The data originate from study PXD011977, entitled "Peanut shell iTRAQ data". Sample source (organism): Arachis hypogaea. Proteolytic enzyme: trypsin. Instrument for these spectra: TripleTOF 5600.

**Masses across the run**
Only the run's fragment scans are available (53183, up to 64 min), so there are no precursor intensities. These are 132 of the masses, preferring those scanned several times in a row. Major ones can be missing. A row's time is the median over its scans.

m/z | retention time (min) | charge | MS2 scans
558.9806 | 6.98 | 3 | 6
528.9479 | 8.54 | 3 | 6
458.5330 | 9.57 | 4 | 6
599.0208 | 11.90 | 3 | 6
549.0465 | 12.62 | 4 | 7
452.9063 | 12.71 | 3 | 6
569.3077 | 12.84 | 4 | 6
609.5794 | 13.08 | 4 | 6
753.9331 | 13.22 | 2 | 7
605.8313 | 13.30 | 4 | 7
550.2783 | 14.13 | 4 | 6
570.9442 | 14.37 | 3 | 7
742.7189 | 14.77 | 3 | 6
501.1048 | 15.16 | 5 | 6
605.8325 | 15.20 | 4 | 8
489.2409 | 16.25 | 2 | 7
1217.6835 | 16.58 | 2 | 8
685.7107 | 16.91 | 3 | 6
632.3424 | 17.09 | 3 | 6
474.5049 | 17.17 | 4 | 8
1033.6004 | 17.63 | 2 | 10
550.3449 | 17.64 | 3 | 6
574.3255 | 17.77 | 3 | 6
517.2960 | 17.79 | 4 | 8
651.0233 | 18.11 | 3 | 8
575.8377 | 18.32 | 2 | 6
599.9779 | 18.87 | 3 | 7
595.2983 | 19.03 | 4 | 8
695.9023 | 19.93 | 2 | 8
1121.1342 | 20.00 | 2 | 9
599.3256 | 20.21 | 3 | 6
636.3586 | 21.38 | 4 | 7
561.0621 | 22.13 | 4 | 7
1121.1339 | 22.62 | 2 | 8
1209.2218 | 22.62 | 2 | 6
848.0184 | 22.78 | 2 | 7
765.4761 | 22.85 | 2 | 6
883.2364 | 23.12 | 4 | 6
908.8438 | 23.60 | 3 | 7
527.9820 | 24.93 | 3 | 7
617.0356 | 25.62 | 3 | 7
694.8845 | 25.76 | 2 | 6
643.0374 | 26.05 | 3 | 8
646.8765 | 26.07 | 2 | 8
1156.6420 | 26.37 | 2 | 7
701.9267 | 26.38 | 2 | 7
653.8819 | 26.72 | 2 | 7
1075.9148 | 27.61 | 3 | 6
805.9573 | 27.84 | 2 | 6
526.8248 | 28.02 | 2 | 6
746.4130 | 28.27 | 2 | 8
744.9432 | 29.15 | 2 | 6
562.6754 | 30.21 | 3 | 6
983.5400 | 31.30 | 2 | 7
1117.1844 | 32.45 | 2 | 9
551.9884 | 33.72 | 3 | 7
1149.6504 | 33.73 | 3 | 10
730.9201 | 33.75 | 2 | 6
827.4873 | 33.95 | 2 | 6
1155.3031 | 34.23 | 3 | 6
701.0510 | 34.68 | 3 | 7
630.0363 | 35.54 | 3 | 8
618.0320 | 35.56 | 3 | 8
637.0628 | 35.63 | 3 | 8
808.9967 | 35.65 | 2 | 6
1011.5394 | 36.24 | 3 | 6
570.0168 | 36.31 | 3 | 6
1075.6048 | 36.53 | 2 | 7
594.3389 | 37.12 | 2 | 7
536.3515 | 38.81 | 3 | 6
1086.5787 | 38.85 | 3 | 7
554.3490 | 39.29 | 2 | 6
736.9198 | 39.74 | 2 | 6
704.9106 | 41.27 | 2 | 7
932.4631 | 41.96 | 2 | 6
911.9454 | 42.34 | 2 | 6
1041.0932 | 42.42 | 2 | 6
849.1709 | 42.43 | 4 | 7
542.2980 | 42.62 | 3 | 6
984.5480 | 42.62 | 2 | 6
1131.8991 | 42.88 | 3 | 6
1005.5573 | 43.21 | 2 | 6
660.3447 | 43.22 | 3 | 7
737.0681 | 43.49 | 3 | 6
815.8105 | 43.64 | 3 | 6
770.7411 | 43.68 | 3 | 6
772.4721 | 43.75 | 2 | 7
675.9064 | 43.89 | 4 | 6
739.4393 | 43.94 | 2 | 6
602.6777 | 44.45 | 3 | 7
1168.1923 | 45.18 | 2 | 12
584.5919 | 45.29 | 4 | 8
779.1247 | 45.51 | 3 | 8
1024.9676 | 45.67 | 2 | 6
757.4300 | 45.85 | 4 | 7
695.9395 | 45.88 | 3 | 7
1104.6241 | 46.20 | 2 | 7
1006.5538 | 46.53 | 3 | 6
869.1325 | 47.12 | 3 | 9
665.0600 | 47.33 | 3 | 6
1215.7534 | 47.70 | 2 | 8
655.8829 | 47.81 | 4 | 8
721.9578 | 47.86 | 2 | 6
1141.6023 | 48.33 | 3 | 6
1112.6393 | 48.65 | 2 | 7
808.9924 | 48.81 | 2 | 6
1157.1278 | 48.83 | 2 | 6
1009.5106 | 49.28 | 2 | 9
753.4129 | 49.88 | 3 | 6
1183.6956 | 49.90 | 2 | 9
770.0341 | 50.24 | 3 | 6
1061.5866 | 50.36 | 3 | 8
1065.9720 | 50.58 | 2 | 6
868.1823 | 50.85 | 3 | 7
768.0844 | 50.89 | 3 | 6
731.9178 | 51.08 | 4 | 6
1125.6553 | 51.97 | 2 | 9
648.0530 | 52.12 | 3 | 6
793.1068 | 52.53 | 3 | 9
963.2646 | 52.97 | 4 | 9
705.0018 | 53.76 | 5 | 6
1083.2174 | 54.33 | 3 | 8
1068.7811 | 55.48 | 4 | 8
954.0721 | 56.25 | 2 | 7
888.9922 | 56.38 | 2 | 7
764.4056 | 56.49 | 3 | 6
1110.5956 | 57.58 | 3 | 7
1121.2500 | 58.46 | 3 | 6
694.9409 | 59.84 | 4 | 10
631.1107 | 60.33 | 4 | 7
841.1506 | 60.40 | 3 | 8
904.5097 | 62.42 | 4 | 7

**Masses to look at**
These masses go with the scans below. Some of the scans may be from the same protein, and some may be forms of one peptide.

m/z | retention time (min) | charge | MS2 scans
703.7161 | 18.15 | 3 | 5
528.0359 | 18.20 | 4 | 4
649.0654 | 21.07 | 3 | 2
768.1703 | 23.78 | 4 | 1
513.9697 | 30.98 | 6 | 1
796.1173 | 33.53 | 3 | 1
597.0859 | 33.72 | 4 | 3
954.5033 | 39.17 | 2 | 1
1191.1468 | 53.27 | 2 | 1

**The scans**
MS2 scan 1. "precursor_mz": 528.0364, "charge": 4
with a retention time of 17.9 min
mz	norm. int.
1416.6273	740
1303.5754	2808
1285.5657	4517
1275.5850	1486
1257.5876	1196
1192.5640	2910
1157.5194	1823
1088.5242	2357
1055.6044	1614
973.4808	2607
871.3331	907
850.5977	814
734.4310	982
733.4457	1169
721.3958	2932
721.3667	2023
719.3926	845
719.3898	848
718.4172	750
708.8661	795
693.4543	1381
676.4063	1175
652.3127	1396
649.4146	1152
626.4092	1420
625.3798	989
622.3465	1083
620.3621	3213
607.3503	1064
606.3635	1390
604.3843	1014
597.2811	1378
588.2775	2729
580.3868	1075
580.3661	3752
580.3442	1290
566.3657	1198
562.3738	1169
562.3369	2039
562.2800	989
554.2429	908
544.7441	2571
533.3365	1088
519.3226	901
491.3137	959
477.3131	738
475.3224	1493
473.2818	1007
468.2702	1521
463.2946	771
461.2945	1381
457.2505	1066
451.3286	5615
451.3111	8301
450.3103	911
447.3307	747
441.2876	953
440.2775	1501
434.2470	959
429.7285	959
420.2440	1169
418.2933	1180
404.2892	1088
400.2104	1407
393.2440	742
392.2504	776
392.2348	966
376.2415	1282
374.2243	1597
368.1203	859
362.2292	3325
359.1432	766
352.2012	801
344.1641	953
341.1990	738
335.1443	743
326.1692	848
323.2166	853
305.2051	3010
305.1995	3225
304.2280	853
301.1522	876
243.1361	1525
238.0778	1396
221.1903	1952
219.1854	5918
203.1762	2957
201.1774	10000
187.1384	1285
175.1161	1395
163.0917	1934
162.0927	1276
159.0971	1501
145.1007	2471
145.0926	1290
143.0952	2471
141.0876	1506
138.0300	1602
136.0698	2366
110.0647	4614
First choice: (itraq8)-GPFDHDDSQILEK(itraq8) (0.99)
Protein: Protein SIEVE ELEMENT OCCLUSION B (Ahy_B09g097957, A0A444XQB3)
Peaks accounted for:
362.23 → b1
429.73 → b5++
441.29 → b2-H2O
451.31 → y1
544.74 → b7++
580.37 → y2
588.28 → b8++
606.36 → b3
652.31 → b9++
676.41 → y3-NH3
693.45 → y3
721.40 → b4
973.48 → b6
1088.52 → b7
1157.52 → b8-H2O
1285.57 → b9-H2O
1303.58 → b9

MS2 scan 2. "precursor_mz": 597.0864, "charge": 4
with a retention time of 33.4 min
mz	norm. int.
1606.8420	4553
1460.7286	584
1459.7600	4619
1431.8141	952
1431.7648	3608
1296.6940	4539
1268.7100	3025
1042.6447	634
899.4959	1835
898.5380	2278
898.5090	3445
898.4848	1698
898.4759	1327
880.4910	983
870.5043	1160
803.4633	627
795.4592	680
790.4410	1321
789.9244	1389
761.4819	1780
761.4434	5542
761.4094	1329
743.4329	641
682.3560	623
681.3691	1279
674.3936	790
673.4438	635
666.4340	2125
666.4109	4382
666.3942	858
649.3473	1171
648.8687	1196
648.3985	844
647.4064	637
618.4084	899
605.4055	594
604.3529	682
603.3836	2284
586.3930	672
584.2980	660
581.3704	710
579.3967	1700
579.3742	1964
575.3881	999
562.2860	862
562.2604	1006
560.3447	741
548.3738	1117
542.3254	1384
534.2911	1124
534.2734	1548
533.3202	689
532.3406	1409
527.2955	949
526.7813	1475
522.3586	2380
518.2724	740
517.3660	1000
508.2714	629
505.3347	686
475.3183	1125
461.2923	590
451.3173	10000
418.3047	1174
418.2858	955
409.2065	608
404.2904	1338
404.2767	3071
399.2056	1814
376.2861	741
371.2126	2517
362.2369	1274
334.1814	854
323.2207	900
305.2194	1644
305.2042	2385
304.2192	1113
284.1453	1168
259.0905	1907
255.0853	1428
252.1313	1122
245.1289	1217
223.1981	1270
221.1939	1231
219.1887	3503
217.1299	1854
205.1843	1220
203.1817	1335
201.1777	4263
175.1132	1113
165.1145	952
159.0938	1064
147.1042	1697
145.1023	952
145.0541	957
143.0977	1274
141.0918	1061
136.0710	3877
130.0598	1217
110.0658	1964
First choice: (itraq8)-VELDHPGPFYFISGAK(itraq8) (0.99)
Protein: Phytocyanin domain-containing protein (Ahy_A06g030571, A0A445CWN5)
Peaks accounted for:
376.29 → a1
399.21 → int. PGPF
404.28 → b1
451.32 → y1
505.33 → a2
522.36 → y2
526.78 → b7++
533.32 → b2
579.37 → y3
618.41 → a3
648.40 → y4-H2O
666.41 → y4
743.43 → b4-H2O
761.44 → b4
761.48 → y5-H2O
870.50 → a5
880.49 → b5-H2O
898.48 → b5
899.50 → b5 13C
1296.69 → b9
1431.76 → a10
1459.76 → b10
1606.84 → b11

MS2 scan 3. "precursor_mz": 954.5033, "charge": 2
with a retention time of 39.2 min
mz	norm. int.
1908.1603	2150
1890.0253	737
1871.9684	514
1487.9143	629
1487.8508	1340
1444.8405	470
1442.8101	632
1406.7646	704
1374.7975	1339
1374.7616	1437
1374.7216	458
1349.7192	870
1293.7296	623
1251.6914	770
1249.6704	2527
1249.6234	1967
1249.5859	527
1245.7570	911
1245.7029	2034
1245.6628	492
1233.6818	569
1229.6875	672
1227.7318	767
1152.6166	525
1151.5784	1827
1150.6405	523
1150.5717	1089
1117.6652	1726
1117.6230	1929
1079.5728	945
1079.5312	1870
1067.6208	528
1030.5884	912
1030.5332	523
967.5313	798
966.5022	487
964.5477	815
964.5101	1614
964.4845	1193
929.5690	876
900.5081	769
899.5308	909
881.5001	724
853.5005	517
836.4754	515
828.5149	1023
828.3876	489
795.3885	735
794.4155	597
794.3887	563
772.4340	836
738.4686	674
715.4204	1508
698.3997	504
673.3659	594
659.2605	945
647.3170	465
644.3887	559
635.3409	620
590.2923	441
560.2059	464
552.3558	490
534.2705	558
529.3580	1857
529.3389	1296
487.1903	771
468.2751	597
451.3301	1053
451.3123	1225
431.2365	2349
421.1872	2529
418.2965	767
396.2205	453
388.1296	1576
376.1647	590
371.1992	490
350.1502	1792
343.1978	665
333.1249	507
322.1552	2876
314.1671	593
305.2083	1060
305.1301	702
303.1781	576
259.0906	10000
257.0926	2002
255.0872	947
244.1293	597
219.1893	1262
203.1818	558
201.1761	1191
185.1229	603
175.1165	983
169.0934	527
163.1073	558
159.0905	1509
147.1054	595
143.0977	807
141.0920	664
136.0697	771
First choice: WYALEQSTTLADAGLIR (0.95)
Protein: Protein SIEVE ELEMENT OCCLUSION B (Ahy_B09g097957, A0A444XQB3)
Peaks accounted for:
159.09 → imm. W
175.12 → y1
322.16 → a2
350.15 → b2
421.19 → b3
529.34 → y5
534.27 → b4
1030.59 → y10
1117.62 → y11
1374.72 → y13

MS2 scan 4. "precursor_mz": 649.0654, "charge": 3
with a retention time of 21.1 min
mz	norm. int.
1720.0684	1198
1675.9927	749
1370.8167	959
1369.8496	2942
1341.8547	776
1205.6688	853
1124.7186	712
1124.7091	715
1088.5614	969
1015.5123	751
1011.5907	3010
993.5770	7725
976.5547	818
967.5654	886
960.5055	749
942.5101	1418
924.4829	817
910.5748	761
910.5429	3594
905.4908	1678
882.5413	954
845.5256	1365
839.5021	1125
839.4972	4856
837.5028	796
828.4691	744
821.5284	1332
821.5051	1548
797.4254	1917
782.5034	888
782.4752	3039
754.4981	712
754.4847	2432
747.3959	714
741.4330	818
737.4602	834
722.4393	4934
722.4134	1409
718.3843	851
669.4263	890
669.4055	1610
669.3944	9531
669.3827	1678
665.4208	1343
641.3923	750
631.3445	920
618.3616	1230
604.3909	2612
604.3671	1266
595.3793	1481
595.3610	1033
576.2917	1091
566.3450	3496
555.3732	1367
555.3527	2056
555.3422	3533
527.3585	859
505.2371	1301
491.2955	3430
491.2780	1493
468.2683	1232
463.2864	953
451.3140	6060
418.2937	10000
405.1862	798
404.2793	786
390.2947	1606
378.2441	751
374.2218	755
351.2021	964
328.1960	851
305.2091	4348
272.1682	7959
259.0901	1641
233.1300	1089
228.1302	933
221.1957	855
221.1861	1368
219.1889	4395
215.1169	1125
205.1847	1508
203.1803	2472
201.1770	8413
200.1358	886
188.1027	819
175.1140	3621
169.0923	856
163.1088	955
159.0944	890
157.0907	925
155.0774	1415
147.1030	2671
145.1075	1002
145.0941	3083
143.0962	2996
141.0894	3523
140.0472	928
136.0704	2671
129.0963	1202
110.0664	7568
First choice: (itraq8)-IHNIGATLVGVDK(itraq8) (0.99)
Protein: NADH dehydrogenase [ubiquinone] 1 alpha subcomplex subunit 12 (Ahy_B04g070028, A0A444ZEB4)
Peaks accounted for:
390.29 → a1
418.29 → b1
451.31 → y1
527.36 → a2
555.35 → b2
566.35 → y2
641.39 → a3
665.42 → y3
669.39 → b3
722.44 → y4
754.48 → a4
782.48 → b4
821.51 → y5
839.50 → b5
882.54 → a6
910.54 → b6
993.58 → b7-H2O
1011.59 → b7
Likely co-fragmented peptide: (itraq8)-WIHSNVSAEVASSVR (3+), giving b3 741.43, y7 747.40, b4 828.47, b5 942.51

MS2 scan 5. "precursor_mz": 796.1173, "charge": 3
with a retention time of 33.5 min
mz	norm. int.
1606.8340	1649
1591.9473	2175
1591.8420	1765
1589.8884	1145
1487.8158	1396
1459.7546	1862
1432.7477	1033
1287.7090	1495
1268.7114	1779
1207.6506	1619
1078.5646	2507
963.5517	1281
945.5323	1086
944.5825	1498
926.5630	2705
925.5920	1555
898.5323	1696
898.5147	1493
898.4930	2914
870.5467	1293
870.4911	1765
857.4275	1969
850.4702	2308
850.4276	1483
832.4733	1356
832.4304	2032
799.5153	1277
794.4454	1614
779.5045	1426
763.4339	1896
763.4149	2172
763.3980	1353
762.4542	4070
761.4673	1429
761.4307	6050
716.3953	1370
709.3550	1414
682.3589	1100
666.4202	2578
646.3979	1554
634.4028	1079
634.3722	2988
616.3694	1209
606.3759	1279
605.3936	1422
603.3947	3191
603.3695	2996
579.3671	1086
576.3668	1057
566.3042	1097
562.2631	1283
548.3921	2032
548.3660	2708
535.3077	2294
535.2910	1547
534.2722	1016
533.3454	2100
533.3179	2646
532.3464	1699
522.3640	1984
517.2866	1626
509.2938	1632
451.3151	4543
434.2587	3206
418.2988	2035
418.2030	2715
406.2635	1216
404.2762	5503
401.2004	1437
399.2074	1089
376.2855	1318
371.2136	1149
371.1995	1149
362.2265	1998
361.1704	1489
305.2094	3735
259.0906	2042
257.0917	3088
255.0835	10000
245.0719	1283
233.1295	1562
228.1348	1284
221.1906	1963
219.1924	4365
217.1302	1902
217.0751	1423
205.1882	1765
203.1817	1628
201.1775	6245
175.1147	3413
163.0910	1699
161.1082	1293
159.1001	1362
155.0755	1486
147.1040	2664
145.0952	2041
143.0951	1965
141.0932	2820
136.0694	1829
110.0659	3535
First choice: (itraq8)-VELDHPGPFYFISGAK(itraq8) selected as M+1 (0.99)
Protein: Phytocyanin domain-containing protein (Ahy_A06g030571, A0A445CWN5)
Peaks accounted for:
305.21 → cleaved tag
376.29 → a1
404.28 → b1
451.32 → y1
522.36 → y2
533.32 → b2
562.26 → int. PGPFY
566.30 → b8-H2O++
579.37 → y3
646.40 → b3
666.42 → y4
761.43 → b4
761.47 → y5-H2O
762.45 → y5-NH3
779.50 → y5
870.49 → a5
898.49 → b5
926.56 → y6
1459.75 → b10
1487.82 → y11
1606.83 → b11

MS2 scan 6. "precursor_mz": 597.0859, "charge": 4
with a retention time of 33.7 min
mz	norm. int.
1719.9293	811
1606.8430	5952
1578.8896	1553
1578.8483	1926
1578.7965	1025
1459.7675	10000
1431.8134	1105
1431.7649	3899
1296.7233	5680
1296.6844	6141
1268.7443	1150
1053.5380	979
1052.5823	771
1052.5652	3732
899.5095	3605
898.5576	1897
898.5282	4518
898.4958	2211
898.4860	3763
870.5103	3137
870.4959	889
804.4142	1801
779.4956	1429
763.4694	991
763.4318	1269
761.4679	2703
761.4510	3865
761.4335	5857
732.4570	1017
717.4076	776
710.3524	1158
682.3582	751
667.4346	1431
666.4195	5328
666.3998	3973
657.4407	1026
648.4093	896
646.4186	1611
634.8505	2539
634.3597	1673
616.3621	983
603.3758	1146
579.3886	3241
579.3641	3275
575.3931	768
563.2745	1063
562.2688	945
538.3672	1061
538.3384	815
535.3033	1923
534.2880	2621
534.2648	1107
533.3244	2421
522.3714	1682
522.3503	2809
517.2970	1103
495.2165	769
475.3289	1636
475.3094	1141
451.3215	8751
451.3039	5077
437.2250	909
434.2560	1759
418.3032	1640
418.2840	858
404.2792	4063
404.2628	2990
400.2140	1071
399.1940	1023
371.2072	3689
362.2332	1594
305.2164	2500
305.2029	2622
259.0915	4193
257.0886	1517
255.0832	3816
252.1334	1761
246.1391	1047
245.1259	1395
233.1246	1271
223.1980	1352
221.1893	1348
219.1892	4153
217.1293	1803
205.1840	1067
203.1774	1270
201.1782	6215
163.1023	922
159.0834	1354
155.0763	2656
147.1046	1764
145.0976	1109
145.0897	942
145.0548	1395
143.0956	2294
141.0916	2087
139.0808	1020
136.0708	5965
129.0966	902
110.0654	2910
Same precursor as scan 2 and at about the same time. Shared peaks include scan 2's b4, b5, b9, b10, b11, y1, y2 and y4.
First choice: (itraq8)-VELDHPGPFYFISGAK(itraq8) (0.99)
Protein: Phytocyanin domain-containing protein (Ahy_A06g030571, A0A445CWN5)
Peaks accounted for:
252.13 → int. PGP
404.28 → b1
451.32 → y1
522.35 → y2
533.32 → b2
562.27 → int. PGPFY
646.42 → b3
648.41 → y4-H2O
666.40 → y4
761.43 → b4
761.47 → y5-H2O
779.50 → y5
804.41 → y12-NH3++
870.50 → a5
898.50 → b5
1052.57 → b7
1296.68 → b9
1431.76 → a10
1459.77 → b10
1606.84 → b11
1719.93 → b12

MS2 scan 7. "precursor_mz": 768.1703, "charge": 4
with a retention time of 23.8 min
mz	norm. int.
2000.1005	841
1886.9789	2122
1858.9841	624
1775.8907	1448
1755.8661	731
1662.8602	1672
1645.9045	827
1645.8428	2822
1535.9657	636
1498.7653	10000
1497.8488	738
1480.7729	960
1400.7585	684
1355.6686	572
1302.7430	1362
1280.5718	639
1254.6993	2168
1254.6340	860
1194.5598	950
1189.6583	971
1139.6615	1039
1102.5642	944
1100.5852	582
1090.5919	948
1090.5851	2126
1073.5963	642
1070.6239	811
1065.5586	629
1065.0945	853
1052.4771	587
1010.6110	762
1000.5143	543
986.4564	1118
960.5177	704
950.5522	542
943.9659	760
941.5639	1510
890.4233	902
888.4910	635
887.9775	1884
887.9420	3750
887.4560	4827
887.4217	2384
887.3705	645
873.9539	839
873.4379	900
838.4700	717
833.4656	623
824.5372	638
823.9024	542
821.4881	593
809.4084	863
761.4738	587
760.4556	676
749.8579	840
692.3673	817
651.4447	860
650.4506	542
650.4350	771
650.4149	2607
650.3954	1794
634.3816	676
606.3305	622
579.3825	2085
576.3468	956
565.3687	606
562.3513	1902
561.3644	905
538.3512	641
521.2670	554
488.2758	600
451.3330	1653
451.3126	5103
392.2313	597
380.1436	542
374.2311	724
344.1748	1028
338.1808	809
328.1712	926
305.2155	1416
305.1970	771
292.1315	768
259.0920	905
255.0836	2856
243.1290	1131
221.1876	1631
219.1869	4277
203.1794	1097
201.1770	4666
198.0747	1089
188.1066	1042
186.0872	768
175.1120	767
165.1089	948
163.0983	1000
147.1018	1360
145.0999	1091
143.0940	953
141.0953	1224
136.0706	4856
First choice: (itraq8)-SK(itraq8)GEEDEDFQILEYQAQK(itraq8) (0.99)
Protein: ERAD-associated E3 ubiquitin-protein ligase component HRD3A (Ahy_A03g010729, A0A445DNC3)
Peaks accounted for:
305.22 → cleaved tag
451.31 → y1
562.35 → y2-NH3
579.38 → y2
650.41 → y3
692.37 → b7++
824.54 → b2
887.46 → b10++
943.97 → b11++
1000.51 → b12++
1010.61 → b4
1139.66 → b5
1254.70 → b6
1480.77 → b8-H2O
1498.77 → b8
1645.84 → b9
1755.87 → b10-H2O
1858.98 → a11
1886.98 → b11

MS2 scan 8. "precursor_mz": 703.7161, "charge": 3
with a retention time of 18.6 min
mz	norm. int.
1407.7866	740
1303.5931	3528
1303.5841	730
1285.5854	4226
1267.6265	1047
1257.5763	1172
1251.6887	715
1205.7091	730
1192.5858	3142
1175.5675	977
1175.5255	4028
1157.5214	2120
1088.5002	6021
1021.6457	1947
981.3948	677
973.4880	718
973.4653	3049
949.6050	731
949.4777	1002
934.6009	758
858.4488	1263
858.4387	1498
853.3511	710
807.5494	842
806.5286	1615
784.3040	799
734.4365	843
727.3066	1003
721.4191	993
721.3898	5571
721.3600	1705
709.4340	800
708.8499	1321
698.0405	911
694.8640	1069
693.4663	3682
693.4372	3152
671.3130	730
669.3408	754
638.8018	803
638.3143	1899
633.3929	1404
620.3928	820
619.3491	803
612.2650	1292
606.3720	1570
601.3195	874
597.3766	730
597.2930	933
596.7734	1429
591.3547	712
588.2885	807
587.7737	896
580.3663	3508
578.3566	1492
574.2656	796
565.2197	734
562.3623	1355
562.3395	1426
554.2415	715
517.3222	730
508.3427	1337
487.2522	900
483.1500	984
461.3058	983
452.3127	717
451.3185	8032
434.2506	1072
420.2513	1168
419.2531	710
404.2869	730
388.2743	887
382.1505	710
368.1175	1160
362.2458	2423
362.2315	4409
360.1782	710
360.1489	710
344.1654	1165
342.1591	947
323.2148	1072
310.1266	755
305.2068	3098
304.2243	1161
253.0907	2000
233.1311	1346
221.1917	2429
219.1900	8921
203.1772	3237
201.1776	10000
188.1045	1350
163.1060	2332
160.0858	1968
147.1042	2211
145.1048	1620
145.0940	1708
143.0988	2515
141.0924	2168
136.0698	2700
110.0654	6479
Same neutral mass as scan 1, at another charge. The peaks in common include scan 1's b1, b4, b6, b7, b9, y1 and y2.
First choice: (itraq8)-GPFDHDDSQILEK(itraq8) (0.99)
Protein: Protein SIEVE ELEMENT OCCLUSION B (Ahy_B09g097957, A0A444XQB3)
Peaks accounted for:
362.23 → b1
368.12 → int. DHD
451.32 → y1
483.15 → int. DHDD
562.34 → y2-H2O
578.36 → a3
580.37 → y2
693.44 → y3
694.86 → y9++
698.04 → prec-NH3+++
708.85 → b10++
721.39 → b4
806.53 → y4
858.44 → b5
934.60 → y5
973.47 → b6
1088.50 → b7
1157.52 → b8-H2O
1175.53 → b8
1251.69 → y8
1285.59 → b9-H2O
1303.58 → b9

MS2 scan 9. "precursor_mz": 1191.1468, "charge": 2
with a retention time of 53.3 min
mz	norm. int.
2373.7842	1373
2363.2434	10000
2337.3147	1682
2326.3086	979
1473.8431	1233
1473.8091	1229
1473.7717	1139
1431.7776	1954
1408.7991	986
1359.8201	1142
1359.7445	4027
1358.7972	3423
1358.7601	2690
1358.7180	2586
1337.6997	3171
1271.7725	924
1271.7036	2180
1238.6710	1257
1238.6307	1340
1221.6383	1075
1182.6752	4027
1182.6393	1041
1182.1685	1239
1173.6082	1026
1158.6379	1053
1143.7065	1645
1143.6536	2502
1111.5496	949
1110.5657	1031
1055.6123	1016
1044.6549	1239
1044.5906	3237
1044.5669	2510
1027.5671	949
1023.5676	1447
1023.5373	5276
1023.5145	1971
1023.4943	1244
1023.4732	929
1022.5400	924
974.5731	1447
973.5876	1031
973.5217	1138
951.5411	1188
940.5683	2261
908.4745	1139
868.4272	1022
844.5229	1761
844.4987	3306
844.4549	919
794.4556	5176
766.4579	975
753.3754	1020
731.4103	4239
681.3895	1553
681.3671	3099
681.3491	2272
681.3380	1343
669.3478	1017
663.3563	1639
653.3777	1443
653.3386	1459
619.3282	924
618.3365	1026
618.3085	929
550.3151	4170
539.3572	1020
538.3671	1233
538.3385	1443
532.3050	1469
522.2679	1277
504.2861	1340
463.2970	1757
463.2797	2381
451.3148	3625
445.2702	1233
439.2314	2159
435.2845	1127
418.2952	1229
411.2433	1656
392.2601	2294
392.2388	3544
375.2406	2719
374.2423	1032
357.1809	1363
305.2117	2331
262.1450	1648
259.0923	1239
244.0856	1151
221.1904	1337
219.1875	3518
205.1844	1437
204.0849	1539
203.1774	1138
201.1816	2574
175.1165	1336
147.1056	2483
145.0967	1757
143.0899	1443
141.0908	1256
First choice: (itraq8)-SASMLNDSQVAEILNEISR (0.99)
Protein: Armadillo-like repeats domain-containing protein (Ahy_A08g040696, A0A445BZZ7)
Peaks accounted for:
175.12 → y1
305.21 → cleaved tag
375.24 → y3
392.24 → b1
435.28 → a2
445.27 → b2-H2O
463.28 → b2
504.29 → y4
532.31 → b3-H2O
550.32 → b3
618.31 → y5
663.36 → b4-H2O
681.35 → b4
731.41 → y6
844.50 → y7
908.47 → b6
973.52 → y8
1023.51 → b7
1044.57 → y9
1143.65 → y10
1271.70 → y11
1358.72 → y12
1473.77 → y13

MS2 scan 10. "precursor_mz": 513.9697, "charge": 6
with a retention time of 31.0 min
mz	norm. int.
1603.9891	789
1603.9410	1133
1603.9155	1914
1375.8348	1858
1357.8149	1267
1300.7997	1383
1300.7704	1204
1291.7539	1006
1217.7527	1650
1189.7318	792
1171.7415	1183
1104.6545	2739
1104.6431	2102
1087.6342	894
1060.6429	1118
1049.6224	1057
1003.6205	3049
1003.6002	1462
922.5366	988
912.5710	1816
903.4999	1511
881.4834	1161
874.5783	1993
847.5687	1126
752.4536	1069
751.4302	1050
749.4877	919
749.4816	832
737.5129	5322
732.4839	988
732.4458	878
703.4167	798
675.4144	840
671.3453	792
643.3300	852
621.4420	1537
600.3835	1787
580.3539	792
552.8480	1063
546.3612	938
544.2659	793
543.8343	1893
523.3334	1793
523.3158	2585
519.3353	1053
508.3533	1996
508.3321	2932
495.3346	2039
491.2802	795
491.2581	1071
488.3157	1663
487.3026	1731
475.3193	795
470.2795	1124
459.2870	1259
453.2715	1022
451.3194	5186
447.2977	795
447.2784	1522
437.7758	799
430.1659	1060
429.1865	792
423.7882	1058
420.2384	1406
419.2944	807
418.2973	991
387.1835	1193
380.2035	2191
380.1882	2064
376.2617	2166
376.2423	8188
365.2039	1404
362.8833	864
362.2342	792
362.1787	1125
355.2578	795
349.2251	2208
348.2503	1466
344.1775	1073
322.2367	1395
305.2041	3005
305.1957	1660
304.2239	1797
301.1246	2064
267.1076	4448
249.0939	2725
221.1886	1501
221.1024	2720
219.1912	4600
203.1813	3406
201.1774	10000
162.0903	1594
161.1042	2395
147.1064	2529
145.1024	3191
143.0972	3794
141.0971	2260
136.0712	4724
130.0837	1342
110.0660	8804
First choice: (itraq8)-K(itraq8)HETITGIDAIIEHYQLGK(itraq8) (0.99)
Protein: Protein SIEVE ELEMENT OCCLUSION B (Ahy_B09g097957, A0A444XQB3)
Peaks accounted for:
451.32 → y1
508.33 → y2
543.83 → b4-H2O++
732.45 → y4-NH3
737.51 → b1
749.48 → y4
874.58 → b2
1003.62 → b3
1049.62 → y6
1087.63 → b4-NH3
1104.65 → b4
1217.75 → b5
1291.75 → y8
1300.77 → b6-H2O
1357.81 → b7-H2O
1375.83 → b7
1603.92 → b9

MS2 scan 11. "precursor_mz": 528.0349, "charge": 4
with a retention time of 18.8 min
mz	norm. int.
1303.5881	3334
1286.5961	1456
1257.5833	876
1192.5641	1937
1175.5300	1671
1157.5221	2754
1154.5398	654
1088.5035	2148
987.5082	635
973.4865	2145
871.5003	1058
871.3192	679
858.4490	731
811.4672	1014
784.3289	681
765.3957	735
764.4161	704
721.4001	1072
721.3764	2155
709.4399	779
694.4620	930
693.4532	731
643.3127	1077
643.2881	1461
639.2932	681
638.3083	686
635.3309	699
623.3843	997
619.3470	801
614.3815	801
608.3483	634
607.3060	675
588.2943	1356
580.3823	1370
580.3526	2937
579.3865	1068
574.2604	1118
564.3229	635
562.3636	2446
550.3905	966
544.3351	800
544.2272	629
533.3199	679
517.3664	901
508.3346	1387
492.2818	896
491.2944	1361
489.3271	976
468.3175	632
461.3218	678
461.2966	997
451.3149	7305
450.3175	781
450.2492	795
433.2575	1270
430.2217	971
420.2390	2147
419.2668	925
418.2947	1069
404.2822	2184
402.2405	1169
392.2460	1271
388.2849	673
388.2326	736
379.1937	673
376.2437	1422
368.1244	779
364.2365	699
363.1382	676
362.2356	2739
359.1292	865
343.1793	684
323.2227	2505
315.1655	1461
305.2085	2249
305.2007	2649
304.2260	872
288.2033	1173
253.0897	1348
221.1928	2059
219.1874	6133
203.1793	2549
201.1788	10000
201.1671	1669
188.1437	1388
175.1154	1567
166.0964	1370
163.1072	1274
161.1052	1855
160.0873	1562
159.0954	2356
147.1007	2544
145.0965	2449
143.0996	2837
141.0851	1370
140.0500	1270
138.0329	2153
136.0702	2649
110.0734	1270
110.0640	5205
Same precursor as scan 1. The peaks in common include scan 1's b1, b6, b7, b9, y1, y2 and y3.
First choice: (itraq8)-GPFDHDDSQILEK(itraq8) (0.99)
Protein: Protein SIEVE ELEMENT OCCLUSION B (Ahy_B09g097957, A0A444XQB3)
Peaks accounted for:
110.07 → imm. H
362.24 → b1
368.12 → int. DHD
451.31 → y1
580.35 → y2
643.29 → b9-H2O++
693.45 → y3
721.38 → b4
765.40 → b11++
858.45 → b5
973.49 → b6
1088.50 → b7
1157.52 → b8-H2O
1175.53 → b8
1303.59 → b9

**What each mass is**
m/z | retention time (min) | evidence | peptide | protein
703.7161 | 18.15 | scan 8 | (itraq8)-GPFDHDDSQILEK(itraq8) | Protein SIEVE ELEMENT OCCLUSION B (A0A444XQB3)
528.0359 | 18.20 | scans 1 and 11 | (itraq8)-GPFDHDDSQILEK(itraq8) | Protein SIEVE ELEMENT OCCLUSION B (A0A444XQB3)
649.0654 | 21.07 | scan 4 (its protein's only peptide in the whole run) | (itraq8)-IHNIGATLVGVDK(itraq8) | NADH dehydrogenase [ubiquinone] 1 alpha subcomplex subunit 12 (A0A444ZEB4) (rests on one peptide)
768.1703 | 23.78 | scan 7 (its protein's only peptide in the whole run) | (itraq8)-SK(itraq8)GEEDEDFQILEYQAQK(itraq8) | ERAD-associated E3 ubiquitin-protein ligase component HRD3A (A0A445DNC3) (rests on one peptide)
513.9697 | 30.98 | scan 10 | (itraq8)-K(itraq8)HETITGIDAIIEHYQLGK(itraq8) | Protein SIEVE ELEMENT OCCLUSION B (A0A444XQB3)
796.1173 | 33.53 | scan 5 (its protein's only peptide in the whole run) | (itraq8)-VELDHPGPFYFISGAK(itraq8) selected as M+1 | Phytocyanin domain-containing protein (A0A445CWN5) (rests on one peptide)
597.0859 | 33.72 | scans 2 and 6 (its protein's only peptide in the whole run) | (itraq8)-VELDHPGPFYFISGAK(itraq8) | Phytocyanin domain-containing protein (A0A445CWN5) (rests on one peptide)
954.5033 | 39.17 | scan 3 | WYALEQSTTLADAGLIR | Protein SIEVE ELEMENT OCCLUSION B (A0A444XQB3)
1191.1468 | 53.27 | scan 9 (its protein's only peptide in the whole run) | (itraq8)-SASMLNDSQVAEILNEISR | Armadillo-like repeats domain-containing protein (A0A445BZZ7) (rests on one peptide)

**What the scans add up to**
- Scans 1, 3, 8, 10 and 11: 3 peptides of Protein SIEVE ELEMENT OCCLUSION B (Ahy_B09g097957, A0A444XQB3). These scans cover residues 20-32, 377-393 and 490-508 of its 656 residues.